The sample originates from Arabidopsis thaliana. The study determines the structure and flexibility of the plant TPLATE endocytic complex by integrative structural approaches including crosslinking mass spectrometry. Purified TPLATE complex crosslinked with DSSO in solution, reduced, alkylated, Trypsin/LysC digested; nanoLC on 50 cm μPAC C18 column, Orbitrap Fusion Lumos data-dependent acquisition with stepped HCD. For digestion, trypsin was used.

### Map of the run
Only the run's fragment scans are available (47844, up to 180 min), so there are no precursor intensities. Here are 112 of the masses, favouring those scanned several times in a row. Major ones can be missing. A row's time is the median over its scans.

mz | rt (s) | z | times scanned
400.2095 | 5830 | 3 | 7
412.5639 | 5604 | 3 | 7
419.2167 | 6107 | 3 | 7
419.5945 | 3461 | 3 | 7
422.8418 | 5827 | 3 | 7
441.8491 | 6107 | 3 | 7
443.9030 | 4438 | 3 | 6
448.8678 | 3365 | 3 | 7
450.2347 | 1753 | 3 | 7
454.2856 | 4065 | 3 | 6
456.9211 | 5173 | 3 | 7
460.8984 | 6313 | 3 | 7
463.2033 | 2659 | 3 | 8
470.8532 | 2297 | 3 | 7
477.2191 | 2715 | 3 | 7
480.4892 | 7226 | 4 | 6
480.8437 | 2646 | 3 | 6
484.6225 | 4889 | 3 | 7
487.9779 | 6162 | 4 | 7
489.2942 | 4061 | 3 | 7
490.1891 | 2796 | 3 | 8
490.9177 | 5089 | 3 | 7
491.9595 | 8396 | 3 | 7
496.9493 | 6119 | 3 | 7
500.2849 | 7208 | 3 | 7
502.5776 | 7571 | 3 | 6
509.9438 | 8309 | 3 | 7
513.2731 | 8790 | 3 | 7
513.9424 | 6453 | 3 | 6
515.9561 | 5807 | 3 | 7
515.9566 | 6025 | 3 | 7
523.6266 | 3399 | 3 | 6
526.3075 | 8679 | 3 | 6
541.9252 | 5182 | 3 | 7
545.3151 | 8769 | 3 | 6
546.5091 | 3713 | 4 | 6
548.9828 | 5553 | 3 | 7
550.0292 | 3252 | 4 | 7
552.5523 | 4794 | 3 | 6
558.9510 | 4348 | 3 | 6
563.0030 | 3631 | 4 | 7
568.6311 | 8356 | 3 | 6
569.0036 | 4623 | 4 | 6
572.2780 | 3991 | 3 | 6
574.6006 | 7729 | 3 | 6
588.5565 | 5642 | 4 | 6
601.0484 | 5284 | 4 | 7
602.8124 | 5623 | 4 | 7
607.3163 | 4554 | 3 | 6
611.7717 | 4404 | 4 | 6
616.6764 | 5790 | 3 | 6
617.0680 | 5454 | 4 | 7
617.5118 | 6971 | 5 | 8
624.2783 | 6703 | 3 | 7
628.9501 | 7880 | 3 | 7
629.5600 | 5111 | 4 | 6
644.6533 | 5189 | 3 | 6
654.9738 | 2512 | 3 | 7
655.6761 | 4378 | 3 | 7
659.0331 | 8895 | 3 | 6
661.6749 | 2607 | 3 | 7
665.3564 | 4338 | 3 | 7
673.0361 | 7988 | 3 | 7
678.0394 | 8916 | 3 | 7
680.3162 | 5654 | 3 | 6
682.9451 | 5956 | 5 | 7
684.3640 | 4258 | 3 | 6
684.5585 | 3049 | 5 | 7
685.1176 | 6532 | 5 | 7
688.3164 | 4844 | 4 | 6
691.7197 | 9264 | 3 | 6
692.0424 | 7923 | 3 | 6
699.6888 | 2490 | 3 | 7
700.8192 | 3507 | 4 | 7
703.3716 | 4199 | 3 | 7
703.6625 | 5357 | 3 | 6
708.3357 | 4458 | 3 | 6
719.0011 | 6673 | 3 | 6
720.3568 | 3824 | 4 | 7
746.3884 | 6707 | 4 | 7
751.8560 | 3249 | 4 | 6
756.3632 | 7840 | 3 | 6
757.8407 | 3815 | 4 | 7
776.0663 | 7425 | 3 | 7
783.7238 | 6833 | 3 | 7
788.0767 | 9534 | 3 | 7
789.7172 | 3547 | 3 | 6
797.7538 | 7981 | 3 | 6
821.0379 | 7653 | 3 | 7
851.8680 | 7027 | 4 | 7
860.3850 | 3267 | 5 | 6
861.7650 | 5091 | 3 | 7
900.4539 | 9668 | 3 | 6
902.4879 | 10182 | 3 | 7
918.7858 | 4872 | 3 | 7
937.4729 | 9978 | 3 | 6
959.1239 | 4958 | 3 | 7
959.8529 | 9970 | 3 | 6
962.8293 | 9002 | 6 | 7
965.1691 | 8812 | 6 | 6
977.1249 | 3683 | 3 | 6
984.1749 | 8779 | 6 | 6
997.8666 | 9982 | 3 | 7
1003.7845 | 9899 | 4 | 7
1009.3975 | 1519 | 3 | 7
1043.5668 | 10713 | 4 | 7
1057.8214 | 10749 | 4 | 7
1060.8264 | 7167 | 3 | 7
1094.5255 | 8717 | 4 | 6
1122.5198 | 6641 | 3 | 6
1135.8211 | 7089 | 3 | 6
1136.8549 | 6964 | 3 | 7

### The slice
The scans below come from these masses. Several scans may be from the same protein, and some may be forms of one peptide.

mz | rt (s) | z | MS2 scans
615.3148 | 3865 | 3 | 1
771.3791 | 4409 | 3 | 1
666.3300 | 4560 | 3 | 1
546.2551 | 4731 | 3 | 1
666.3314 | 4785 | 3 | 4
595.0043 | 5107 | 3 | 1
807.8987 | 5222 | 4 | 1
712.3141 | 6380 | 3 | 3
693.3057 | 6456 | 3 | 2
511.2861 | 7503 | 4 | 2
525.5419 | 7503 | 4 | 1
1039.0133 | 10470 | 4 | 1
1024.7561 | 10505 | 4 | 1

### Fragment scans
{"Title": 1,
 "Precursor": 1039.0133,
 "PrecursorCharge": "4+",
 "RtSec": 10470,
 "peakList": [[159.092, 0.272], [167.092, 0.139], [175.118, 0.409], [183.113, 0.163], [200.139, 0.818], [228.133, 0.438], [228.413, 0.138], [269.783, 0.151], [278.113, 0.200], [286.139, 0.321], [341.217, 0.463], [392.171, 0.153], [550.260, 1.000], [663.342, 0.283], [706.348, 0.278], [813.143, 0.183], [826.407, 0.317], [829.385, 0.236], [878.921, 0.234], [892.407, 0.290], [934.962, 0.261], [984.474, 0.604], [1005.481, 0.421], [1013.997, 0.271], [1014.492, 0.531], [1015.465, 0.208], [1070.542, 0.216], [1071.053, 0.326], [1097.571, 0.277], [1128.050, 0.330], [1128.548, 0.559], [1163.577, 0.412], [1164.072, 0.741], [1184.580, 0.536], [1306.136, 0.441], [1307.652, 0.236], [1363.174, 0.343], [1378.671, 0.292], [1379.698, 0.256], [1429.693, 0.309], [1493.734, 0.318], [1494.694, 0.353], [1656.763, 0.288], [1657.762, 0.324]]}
Annotated peaks: 175.118 [y(1) +R], 550.260 [y(4) +PYD], 663.342 [y(5) +L], 826.407 [y(6) +Y], 984.474 [y(8) +SA], 1097.571 [y(9) +I], 1184.580 [y(10) +S], 1378.671 [y(11) +H(+57.02)], 1656.763 [y(13) +YD], 934.962 [y(15)²⁺ +LV], 1013.997 [y(17)²⁺ +SA], 1070.542 [y(18)²⁺ +L], 1128.050 [y(19)²⁺ +D], 1163.577 [y(20)²⁺ +A], 1306.136 [y(23)²⁺ +DGL], 228.133 [b(2) +NI], 706.348 [b(6)], 892.407 [b(8) +AD], 1005.481 [b(9) +L], 1657.762 [b(14)], 200.139 [a(2)], 278.113 [YN internal], 286.139 [IDG internal], 1014.492 [y(17)²⁺ isotope], 1128.548 [y(19)²⁺ isotope], 1164.072 [y(20)²⁺ isotope]
Candidates: {"NISYDIADLYNFIDGLADLSALVYDH(+57.02)SISAYLPYDR": 0.90}
From: Enhancer of rudimentary homolog (At5g10810, Q96319)

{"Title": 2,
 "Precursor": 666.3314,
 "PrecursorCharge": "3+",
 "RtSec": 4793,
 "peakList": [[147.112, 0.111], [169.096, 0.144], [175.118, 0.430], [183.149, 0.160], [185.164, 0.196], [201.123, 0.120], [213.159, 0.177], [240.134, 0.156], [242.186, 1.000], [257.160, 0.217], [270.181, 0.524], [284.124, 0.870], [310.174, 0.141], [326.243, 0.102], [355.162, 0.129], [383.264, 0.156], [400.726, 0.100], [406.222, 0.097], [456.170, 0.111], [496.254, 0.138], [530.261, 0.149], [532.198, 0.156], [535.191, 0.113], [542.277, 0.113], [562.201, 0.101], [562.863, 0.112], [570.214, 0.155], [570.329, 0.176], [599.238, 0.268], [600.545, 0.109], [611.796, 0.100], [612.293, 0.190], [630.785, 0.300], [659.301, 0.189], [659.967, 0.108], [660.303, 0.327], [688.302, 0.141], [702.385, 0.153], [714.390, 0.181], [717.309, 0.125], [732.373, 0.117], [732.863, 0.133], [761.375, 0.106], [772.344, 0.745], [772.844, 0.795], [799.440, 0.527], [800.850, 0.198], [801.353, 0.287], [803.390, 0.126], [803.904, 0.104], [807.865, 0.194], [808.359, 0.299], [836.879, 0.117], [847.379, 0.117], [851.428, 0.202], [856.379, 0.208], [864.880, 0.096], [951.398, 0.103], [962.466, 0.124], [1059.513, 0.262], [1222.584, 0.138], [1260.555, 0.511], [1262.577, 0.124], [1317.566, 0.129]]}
Annotated peaks: 147.112 [y(1) +K], 310.174 [y(2) +Y], 496.254 [y(3) +W], 761.375 [y(5) +QH], 1260.555 [y(10)], 630.785 [y(10)²⁺], 688.302 [y(11)²⁺ +D], 772.344 [y(13)²⁺ +PA], 807.865 [y(14)²⁺ +A], 270.181 [b(2) +(+57.02)-VI], 383.264 [b(3) +L], 242.186 [a(2)], 240.134 [APA internal], 284.124 [PAD internal], 355.162 [APAD internal], 772.844 [y(13)²⁺ isotope], 808.359 [y(14)²⁺ isotope]
Candidates: {"(+57.02)-VILAPADPSDEAQHWYK": 0.65, "other": 0.35}
From: Ricin B-like lectin EULS3 (EULS3, Q945P1), if the peptide is right

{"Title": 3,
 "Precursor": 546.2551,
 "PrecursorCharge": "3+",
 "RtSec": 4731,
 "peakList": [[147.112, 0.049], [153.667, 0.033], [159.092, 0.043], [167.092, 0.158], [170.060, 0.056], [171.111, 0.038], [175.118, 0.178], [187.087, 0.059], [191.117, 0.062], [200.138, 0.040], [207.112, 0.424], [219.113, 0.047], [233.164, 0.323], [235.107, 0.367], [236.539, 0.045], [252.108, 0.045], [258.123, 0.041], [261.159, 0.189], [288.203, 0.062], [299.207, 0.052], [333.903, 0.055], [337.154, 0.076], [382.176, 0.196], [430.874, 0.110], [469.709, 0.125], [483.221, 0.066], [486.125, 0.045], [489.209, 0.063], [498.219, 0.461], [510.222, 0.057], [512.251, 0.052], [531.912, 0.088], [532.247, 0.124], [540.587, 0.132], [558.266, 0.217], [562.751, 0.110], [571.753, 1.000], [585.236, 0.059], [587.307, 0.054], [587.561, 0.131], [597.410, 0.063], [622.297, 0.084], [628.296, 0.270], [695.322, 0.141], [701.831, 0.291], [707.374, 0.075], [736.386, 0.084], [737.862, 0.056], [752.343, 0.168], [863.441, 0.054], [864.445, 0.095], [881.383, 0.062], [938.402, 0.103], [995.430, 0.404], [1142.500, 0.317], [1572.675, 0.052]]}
Annotated peaks: 175.118 [y(1) +R], 558.266 [y(4) +GYY], 695.322 [y(5) +H], 752.343 [y(6) +G], 881.383 [y(7) +E], 938.402 [y(8) +G], 469.709 [y(8)²⁺], 995.430 [y(9) +G], 498.219 [y(9)²⁺], 1142.500 [y(10) +F], 571.753 [y(10)²⁺], 628.296 [y(11)²⁺ +L], 701.831 [y(12)²⁺ +F], 235.107 [b(2) +YA], 382.176 [b(3) +F], 489.209 [y(9)-H2O²⁺], 562.751 [y(10)-H2O²⁺], 207.112 [a(2)], 191.117 [AF-CO internal], 219.113 [AF internal], 233.164 [FL-CO internal], 252.108 [GHG internal], 261.159 [FL internal]
Candidates: {"YAFLFGGEGHGYYR": 0.99}
From: SUPPRESSOR-OF-WHITE-APRICOT/SURP RNA-binding domain containing protein 1 (SWAP1, O49570)

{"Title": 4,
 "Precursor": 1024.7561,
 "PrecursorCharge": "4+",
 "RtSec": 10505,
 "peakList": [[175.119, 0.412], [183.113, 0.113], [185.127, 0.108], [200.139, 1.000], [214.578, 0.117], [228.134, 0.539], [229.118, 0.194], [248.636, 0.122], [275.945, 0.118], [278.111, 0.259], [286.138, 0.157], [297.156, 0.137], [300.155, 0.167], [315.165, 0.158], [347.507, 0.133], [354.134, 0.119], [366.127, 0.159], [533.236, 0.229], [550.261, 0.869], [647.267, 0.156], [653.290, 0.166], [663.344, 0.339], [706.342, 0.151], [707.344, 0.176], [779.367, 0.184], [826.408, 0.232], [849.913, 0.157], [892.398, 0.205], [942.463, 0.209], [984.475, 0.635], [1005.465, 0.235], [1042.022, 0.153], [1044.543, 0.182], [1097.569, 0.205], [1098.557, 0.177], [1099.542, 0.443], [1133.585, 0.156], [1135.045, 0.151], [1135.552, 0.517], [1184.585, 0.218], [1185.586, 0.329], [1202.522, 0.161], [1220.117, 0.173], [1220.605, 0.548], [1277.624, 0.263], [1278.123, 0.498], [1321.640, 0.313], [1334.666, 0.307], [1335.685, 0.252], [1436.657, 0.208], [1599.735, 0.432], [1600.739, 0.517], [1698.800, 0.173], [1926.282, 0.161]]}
Relative to scan 1, this peptide measures about 57.03 Da lighter. Recurring here: scan 1's b(8), y(1), y(4), y(5), y(6), y(8), y(9) and y(10). Shifted by that mass, divided by the ion's charge: that scan's y(11) to 1321.640, y(13) to 1599.735, y(18)²⁺ to 1042.022, y(19)²⁺ to 1099.542, y(20)²⁺ to 1135.045.
Annotated peaks: 175.119 [y(1) +R], 550.261 [y(4) +PYD], 663.344 [y(5) +L], 826.408 [y(6) +Y], 984.475 [y(8) +SA], 1097.569 [y(9) +I], 1184.585 [y(10) +S], 1321.640 [y(11) +H], 1436.657 [y(12) +D], 1599.735 [y(13) +Y], 1698.800 [y(14) +V], 849.913 [y(14)²⁺], 1042.022 [y(18)²⁺], 1099.542 [y(19)²⁺ +D], 1135.045 [y(20)²⁺ +A], 1220.117 [y(22)²⁺ +GL], 1277.624 [y(23)²⁺ +D], 228.134 [b(2) +NI], 315.165 [b(3) +S], 706.342 [b(6) +YDI], 892.398 [b(8) +AD], 533.236 [y(4)-NH3], 297.156 [b(3)-H2O], 200.139 [a(2)], 185.127 [IA internal], 229.118 [DI internal], 278.111 [YN internal], 286.138 [IDG internal], 300.155 [DIA internal], 366.127 [SYD internal], 1278.123 [y(23)²⁺ isotope], 1600.739 [y(13) isotope]
Candidates: {"NISYDIADLYNFIDGLADLSALVYDHSISAYLPYDR": 0.99}
From: Enhancer of rudimentary homolog (At5g10810, Q96319)

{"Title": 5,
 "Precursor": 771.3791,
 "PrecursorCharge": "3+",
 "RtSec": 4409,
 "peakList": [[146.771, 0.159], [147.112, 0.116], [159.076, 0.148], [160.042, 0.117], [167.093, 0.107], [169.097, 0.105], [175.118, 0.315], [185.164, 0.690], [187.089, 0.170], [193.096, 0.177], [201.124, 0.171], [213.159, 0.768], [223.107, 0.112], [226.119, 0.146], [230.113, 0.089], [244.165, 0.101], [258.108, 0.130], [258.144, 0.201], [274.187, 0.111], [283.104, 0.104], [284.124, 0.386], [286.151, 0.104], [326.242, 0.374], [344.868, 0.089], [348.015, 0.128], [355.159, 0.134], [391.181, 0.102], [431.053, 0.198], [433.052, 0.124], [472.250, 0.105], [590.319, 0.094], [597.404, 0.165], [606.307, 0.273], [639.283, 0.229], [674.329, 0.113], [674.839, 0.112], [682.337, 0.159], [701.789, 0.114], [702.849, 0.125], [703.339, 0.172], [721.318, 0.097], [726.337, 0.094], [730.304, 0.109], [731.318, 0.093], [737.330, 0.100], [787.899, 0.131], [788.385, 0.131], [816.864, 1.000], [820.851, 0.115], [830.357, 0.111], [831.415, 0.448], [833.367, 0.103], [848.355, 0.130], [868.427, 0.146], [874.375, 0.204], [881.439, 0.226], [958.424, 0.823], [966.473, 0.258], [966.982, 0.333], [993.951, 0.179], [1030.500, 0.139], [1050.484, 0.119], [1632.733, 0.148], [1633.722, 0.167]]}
Annotated peaks: 147.112 [y(1) +K], 391.181 [y(3) +DE], 682.337 [y(5) +YK], 1632.733 [y(13)], 816.864 [y(13)²⁺], 874.375 [y(14)²⁺ +D], 958.424 [y(16)²⁺ +PA], 1050.484 [y(18)²⁺ +LA], 213.159 [b(2) +VI], 326.242 [b(3) +L], 258.144 [y(2)-H2O], 187.089 [y(3)-H2O²⁺], 185.164 [a(2)], 169.097 [AP internal], 284.124 [PAD internal], 355.159 [APAD internal]
Candidates: {"VILAPADPSDEAQHWYKDEK": 0.90}
From: Ricin B-like lectin EULS3 (EULS3, Q945P1)

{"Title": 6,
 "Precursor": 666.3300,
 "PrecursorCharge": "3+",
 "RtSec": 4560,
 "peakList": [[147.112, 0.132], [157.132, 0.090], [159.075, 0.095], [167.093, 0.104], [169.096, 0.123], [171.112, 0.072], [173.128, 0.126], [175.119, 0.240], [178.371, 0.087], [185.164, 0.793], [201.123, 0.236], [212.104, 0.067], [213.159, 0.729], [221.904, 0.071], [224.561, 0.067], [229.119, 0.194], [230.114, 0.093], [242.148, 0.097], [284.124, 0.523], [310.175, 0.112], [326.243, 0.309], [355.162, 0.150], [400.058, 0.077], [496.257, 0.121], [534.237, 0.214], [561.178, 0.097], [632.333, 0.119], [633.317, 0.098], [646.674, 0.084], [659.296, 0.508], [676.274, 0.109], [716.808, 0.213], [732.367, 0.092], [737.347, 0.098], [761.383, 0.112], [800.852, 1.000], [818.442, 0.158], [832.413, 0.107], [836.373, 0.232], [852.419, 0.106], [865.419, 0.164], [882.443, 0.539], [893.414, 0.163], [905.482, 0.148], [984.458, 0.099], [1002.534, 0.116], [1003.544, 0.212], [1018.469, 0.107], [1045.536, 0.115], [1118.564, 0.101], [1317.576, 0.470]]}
Compared with scan 5, the neutral mass is about 315.15 Da lighter. Shared peaks include scan 5's b(2), b(3) and y(1). Moved by the same mass, divided by the ion's charge: scan 5's y(13) to 1317.576 (y(10) here), y(13)²⁺ to 659.296 (y(10)²⁺ here), y(14)²⁺ to 716.808 (y(11)²⁺ here), y(16)²⁺ to 800.852 (y(13)²⁺ here).
Annotated peaks: 147.112 [y(1) +K], 310.175 [y(2) +Y], 496.257 [y(3) +W], 633.317 [y(4) +H], 832.413 [y(6) +AQ], 1018.469 [y(7) +E(+57.02)], 1317.576 [y(10) +PSD], 659.296 [y(10)²⁺], 716.808 [y(11)²⁺ +D], 800.852 [y(13)²⁺ +PA], 836.373 [y(14)²⁺ +A], 213.159 [b(2) +VI], 326.243 [b(3) +L], 185.164 [a(2)], 169.096 [AP internal], 284.124 [PAD internal], 355.162 [APAD internal]
Candidates: {"VILAPADPSDE(+57.02)AQHWYK": 0.85, "other": 0.15}
From: Ricin B-like lectin EULS3 (EULS3, Q945P1)

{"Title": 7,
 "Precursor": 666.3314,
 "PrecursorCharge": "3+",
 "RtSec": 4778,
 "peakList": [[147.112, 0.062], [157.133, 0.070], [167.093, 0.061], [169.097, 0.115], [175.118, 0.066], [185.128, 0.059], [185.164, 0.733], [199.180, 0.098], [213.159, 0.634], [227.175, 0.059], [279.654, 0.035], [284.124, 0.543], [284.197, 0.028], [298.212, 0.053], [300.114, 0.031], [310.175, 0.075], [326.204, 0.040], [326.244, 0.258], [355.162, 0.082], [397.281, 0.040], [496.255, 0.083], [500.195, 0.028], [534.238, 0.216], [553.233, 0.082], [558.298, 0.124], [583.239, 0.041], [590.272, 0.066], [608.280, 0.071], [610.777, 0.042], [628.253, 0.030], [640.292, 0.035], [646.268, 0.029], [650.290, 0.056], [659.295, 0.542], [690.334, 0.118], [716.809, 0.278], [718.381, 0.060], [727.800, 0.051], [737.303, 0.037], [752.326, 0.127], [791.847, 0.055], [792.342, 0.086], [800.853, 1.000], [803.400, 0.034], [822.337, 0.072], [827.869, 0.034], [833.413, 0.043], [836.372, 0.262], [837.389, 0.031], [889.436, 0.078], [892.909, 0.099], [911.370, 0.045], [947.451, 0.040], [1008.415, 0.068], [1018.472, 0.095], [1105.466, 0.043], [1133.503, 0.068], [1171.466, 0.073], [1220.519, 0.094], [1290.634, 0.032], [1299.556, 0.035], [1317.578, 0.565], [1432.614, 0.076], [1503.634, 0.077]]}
The same precursor as scan 6, but 4 min later. A modification may sit on another residue here, which would move the fragments between the two sites. Shared peaks include scan 6's y(2), y(3), y(7), y(10), y(10)²⁺, y(11)²⁺, y(13)²⁺ and y(14)²⁺.
Annotated peaks: 147.112 [y(1) +K], 310.175 [y(2) +Y], 496.255 [y(3) +W], 690.334 [y(4) +H(+57.02)], 889.436 [y(6) +AQ], 1018.472 [y(7) +E], 1133.503 [y(8) +D], 1220.519 [y(9) +S], 610.777 [y(9)²⁺], 1317.578 [y(10) +P], 659.295 [y(10)²⁺], 1432.614 [y(11) +D], 716.809 [y(11)²⁺], 1503.634 [y(12) +A], 752.326 [y(12)²⁺], 800.853 [y(13)²⁺ +P], 836.372 [y(14)²⁺ +A], 892.909 [y(15)²⁺ +L], 213.159 [b(2) +VI], 326.244 [b(3) +L], 397.281 [b(4) +A], 1299.556 [y(10)-H2O], 650.290 [y(10)-H2O²⁺], 791.847 [y(13)-H2O²⁺], 792.342 [y(13)-NH3²⁺], 827.869 [y(14)-NH3²⁺], 1290.634 [b(13)-NH3], 185.164 [a(2)], 157.133 [LA-CO internal], 169.097 [AP internal], 185.128 [LA internal], 199.180 [IL-CO internal], 227.175 [IL internal], 284.124 [PAD internal], 298.212 [ILA internal], 355.162 [APAD internal], 500.195 [PSDEA internal], 583.239 [PADPSD internal], 628.253 [PSDEAQ internal]
Candidates: {"VILAPADPSDEAQH(+57.02)WYK": 0.90}
From: Ricin B-like lectin EULS3 (EULS3, Q945P1)

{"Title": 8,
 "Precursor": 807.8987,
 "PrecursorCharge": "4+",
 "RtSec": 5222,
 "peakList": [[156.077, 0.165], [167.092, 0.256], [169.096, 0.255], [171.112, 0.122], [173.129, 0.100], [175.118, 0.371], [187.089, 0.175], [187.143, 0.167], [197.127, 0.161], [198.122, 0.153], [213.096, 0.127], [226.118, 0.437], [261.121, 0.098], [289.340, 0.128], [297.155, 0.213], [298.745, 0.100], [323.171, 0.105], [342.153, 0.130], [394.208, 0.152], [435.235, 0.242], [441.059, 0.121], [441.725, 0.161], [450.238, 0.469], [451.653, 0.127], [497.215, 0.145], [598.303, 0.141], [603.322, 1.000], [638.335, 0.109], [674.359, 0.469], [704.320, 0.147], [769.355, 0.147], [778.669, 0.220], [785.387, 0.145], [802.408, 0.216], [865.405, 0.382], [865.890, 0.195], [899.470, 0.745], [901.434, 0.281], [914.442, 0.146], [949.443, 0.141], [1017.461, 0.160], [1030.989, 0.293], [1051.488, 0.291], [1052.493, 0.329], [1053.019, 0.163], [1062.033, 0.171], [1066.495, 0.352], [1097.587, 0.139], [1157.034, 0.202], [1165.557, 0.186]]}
Annotated peaks: 175.118 [y(1) +R], 435.235 [y(3) +PY], 603.322 [y(5) +PA], 674.359 [y(6) +A], 802.408 [y(7) +Q], 899.470 [y(8) +P], 450.238 [y(8)²⁺], 1097.587 [y(10) +PT], 914.442 [y(16)²⁺], 169.096 [b(2) +AP], 394.208 [b(4) +PQ], 949.443 [b(17)²⁺], 1030.989 [b(18)²⁺ +Y], 1066.495 [b(19)²⁺ +A], 1165.557 [b(21)²⁺ +PT], 785.387 [y(7)-NH3], 441.725 [y(8)-NH3²⁺], 1157.034 [b(21)-NH3²⁺], 171.112 [GL internal], 198.122 [PQ-CO internal], 226.118 [PQ internal], 261.121 [PY internal], 297.155 [PQA internal], 323.171 [PPQ internal], 497.215 [PHFD internal]
Candidates: {"APPQPHGLYQSQPHFDPYAPTPQAPAPYR": 0.90}
From: Ricin B-like lectin EULS3 (EULS3, Q945P1)

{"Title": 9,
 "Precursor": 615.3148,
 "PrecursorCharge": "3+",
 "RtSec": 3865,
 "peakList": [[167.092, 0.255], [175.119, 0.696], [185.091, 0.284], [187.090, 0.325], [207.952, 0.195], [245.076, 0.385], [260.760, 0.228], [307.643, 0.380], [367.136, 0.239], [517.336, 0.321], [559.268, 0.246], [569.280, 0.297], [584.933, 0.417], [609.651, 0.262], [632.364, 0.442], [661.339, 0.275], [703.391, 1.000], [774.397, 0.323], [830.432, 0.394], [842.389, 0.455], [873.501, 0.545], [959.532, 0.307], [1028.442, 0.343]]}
Annotated peaks: 517.336 [y(4)], 632.364 [y(5) +D], 703.391 [y(6) +A], 873.501 [y(8) +GI], 830.432 [y(15)²⁺], 185.091 [b(2) +PS], 842.389 [b(8)], 1028.442 [b(10) +EG], 245.076 [ED internal]
Candidates: {"PSISNVEDEGIADEIKK": 0.90}
From: Serine/arginine repetitive matrix protein (AXX17_At2g14750, A0A178VYY7)

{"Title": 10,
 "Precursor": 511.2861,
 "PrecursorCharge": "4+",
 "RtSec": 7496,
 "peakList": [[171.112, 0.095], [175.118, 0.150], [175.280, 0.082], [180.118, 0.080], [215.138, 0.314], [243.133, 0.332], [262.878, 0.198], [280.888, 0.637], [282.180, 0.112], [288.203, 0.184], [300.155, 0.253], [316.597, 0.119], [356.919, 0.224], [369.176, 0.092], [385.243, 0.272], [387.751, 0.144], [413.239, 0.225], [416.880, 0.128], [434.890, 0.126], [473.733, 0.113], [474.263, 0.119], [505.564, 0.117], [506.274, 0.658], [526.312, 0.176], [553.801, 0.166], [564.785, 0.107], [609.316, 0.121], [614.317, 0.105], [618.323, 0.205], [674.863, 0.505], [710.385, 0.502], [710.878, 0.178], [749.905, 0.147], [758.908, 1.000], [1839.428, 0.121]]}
Annotated peaks: 553.801 [y(10)²⁺], 618.323 [y(11)²⁺ +E], 674.863 [y(12)²⁺ +L], 710.385 [y(13)²⁺ +A], 506.274 [y(14)³⁺ +P], 243.133 [b(2) +LE], 300.155 [b(3) +G], 413.239 [b(4) +I], 609.316 [y(11)-H2O²⁺], 215.138 [a(2)], 385.243 [a(4)], 171.112 [GI internal], 282.180 [IPA internal]
Candidates: {"LEGIIPALETSHALAHLEK": 0.99}
From: Tryptophan synthase beta chain 2, chloroplastic (TSB2, P25269)

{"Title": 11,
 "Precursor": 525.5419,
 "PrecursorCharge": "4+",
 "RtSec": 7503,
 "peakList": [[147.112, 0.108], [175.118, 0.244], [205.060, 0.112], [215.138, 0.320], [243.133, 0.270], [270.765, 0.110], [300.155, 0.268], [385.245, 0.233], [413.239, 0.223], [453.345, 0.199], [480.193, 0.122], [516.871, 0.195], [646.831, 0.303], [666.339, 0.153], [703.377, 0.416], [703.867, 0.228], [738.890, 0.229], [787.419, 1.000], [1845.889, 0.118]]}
Annotated peaks: 147.112 [y(1) +K], 646.831 [y(11)²⁺], 703.377 [y(12)²⁺ +L], 738.890 [y(13)²⁺ +A], 787.419 [y(14)²⁺ +P], 243.133 [b(2) +LE], 300.155 [b(3) +G], 413.239 [b(4) +I], 215.138 [a(2)], 385.245 [a(4)]
Candidates: {"LEGIIPALETSHALAH(+57.02)LEK": 0.15, "LEGIIPALETSH(+57.02)ALAHLEK": 0.15, "other": 0.70}
Positional isomers that this scan does not fully resolve.
From: Tryptophan synthase beta chain 2, chloroplastic (TSB2, P25269), if the peptide is right

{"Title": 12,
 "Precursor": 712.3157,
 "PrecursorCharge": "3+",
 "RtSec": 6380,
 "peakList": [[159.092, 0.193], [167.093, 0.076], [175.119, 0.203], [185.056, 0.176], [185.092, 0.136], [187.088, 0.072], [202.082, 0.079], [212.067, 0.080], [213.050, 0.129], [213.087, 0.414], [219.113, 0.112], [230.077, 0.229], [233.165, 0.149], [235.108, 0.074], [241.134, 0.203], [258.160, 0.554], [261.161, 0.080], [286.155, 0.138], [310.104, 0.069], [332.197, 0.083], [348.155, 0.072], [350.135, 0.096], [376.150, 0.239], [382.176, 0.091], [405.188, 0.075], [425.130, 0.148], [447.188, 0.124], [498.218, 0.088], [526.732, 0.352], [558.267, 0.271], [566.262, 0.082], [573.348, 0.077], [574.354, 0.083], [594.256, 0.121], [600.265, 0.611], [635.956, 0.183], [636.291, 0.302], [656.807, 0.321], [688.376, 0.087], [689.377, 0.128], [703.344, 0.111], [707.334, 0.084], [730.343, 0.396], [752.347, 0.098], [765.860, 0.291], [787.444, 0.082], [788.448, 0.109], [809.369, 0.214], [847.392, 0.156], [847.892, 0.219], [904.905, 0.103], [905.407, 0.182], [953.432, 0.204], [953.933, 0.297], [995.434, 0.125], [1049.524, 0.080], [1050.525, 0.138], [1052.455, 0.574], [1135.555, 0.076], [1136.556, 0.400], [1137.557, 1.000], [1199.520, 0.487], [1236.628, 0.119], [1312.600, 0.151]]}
Annotated peaks: 175.119 [y(1) +R], 558.267 [y(4) +GYY], 752.347 [y(5) +H(+57.02)], 809.369 [y(6) +G], 405.188 [y(6)²⁺], 995.434 [y(8) +GE], 498.218 [y(8)²⁺], 1052.455 [y(9) +G], 526.732 [y(9)²⁺], 1199.520 [y(10) +F], 600.265 [y(10)²⁺], 1312.600 [y(11) +L], 656.807 [y(11)²⁺], 730.343 [y(12)²⁺ +F], 765.860 [y(13)²⁺ +A], 847.392 [y(14)²⁺ +Y], 904.905 [y(15)²⁺ +D], 953.432 [y(16)²⁺ +P], 635.956 [y(16)³⁺], 230.077 [b(2) +DN], 212.067 [b(2)-H2O], 213.050 [b(2)-NH3], 310.104 [b(3)-NH3], 425.130 [b(4)-NH3], 202.082 [a(2)], 185.092 [PD-CO internal], 213.087 [PD internal], 219.113 [AF internal], 233.165 [FL-CO internal], 235.108 [YA internal], 261.161 [FL internal], 332.197 [AFL internal], 350.135 [DYA internal], 376.150 [PDY internal], 382.176 [YAF internal], 447.188 [PDYA internal], 594.256 [PDYAF internal], 636.291 [y(16)³⁺ isotope], 847.892 [y(14)²⁺ isotope], 905.407 [y(15)²⁺ isotope], 953.933 [y(16)²⁺ isotope]
Candidates: {"DNPDYAFLFGGEGH(+57.02)GYYR": 0.75, "other": 0.25}
From: SUPPRESSOR-OF-WHITE-APRICOT/SURP RNA-binding domain containing protein 1 (SWAP1, O49570), if the peptide is right

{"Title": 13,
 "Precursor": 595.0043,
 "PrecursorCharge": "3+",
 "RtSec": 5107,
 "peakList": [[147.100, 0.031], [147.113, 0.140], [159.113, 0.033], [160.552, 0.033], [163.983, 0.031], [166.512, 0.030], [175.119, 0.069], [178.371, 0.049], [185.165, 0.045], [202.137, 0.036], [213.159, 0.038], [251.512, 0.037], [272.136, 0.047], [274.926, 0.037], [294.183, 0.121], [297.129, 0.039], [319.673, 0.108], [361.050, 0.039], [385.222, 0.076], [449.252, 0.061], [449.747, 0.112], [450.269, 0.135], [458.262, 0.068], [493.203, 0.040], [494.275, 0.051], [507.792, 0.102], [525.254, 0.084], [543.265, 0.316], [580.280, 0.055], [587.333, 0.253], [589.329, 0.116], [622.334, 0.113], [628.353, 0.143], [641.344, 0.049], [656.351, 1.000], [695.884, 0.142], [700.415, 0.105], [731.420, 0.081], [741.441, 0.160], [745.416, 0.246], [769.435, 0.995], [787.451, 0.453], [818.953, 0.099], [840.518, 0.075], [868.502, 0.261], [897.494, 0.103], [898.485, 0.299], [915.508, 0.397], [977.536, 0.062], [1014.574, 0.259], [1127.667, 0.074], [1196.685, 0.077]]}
Annotated peaks: no assignments
Candidates: no confident match

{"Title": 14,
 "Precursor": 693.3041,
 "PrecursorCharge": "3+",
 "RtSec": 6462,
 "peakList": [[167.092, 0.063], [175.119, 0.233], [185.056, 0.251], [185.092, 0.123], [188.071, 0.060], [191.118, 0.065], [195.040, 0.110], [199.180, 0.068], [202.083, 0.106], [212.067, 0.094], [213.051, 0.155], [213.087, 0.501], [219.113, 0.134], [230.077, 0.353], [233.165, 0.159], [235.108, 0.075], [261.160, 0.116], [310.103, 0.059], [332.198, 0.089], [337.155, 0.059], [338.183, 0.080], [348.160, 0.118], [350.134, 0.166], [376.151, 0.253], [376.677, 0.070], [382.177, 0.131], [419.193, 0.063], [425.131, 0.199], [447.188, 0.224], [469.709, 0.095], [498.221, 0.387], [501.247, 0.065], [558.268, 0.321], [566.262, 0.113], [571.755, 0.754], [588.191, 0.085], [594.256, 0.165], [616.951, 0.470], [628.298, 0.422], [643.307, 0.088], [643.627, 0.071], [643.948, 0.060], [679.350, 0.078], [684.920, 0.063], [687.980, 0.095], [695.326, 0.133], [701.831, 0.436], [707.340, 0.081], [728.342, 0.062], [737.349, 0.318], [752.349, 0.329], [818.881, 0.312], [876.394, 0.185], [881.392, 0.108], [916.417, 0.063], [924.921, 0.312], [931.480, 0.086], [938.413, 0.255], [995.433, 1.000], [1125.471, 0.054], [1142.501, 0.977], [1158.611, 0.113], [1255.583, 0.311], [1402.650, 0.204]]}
Relative to scan 3, this peptide measures about 441.15 Da heavier. The peaks in common include scan 3's y(8), y(8)²⁺, y(9), y(9)²⁺, y(10), y(10)²⁺, y(11)²⁺ and y(12)²⁺.
Annotated peaks: 175.119 [y(1) +R], 338.183 [y(2) +Y], 501.247 [y(3) +Y], 558.268 [y(4) +G], 695.326 [y(5) +H], 752.349 [y(6) +G], 376.677 [y(6)²⁺], 881.392 [y(7) +E], 938.413 [y(8) +G], 469.709 [y(8)²⁺], 995.433 [y(9) +G], 498.221 [y(9)²⁺], 1142.501 [y(10) +F], 571.755 [y(10)²⁺], 1255.583 [y(11) +L], 628.298 [y(11)²⁺], 1402.650 [y(12) +F], 701.831 [y(12)²⁺], 737.349 [y(13)²⁺ +A], 818.881 [y(14)²⁺ +Y], 876.394 [y(15)²⁺ +D], 924.921 [y(16)²⁺ +P], 616.951 [y(16)³⁺], 230.077 [b(2) +DN], 1125.471 [y(10)-NH3], 728.342 [y(13)-H2O²⁺], 212.067 [b(2)-H2O], 213.051 [b(2)-NH3], 310.103 [b(3)-NH3], 425.131 [b(4)-NH3], 588.191 [b(5)-NH3], 202.083 [a(2)], 185.092 [PD-CO internal], 191.118 [AF-CO internal], 213.087 [PD internal], 219.113 [AF internal], 233.165 [FL-CO internal], 235.108 [YA internal], 261.160 [FL internal], 332.198 [AFL internal], 350.134 [DYA internal], 376.151 [PDY internal], 382.177 [YAF internal], 447.188 [PDYA internal], 594.256 [PDYAF internal], 707.340 [PDYAFL internal]
Candidates: {"DNPDYAFLFGGEGHGYYR": 0.99}
From: SUPPRESSOR-OF-WHITE-APRICOT/SURP RNA-binding domain containing protein 1 (SWAP1, O49570)

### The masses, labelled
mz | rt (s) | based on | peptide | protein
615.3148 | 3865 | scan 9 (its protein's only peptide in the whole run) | PSISNVEDEGIADEIKK | Serine/arginine repetitive matrix protein (A0A178VYY7) (rests on one peptide)
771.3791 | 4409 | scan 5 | VILAPADPSDEAQHWYKDEK | EULS3
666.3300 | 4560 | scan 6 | VILAPADPSDE(+57.02)AQHWYK | EULS3
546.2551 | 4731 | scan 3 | YAFLFGGEGHGYYR | SWAP1
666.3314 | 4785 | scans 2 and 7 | VILAPADPSDEAQH(+57.02)WYK | EULS3
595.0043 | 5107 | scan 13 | unlabelled | -
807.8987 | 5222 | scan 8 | APPQPHGLYQSQPHFDPYAPTPQAPAPYR | EULS3
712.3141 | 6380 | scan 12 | DNPDYAFLFGGEGH(+57.02)GYYR (uncertain) | SWAP1, if the peptide is right
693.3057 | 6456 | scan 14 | DNPDYAFLFGGEGHGYYR | SWAP1
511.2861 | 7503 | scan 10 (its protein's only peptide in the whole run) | LEGIIPALETSHALAHLEK | TSB2 (rests on one peptide)
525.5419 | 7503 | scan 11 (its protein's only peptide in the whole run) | LEGIIPALETSHALAH(+57.02)LEK (only a guess) | TSB2, if the peptide is right (rests on one peptide)
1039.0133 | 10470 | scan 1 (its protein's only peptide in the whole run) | NISYDIADLYNFIDGLADLSALVYDH(+57.02)SISAYLPYDR | At5g10810 (rests on one peptide)
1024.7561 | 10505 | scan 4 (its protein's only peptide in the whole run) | NISYDIADLYNFIDGLADLSALVYDHSISAYLPYDR | At5g10810 (rests on one peptide)

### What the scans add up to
- Scans 3 and 14: 2 peptides of SUPPRESSOR-OF-WHITE-APRICOT/SURP RNA-binding domain containing protein 1 (SWAP1, O49570). These scans cover residues 154-171 of its 650 residues. Scan 12 may belong here too.
- Scans 5, 6, 7 and 8: 3 peptides of Ricin B-like lectin EULS3 (EULS3, Q945P1). These scans cover residues 32-60 and 188-207 of its 317 residues. Scan 2 may belong here too.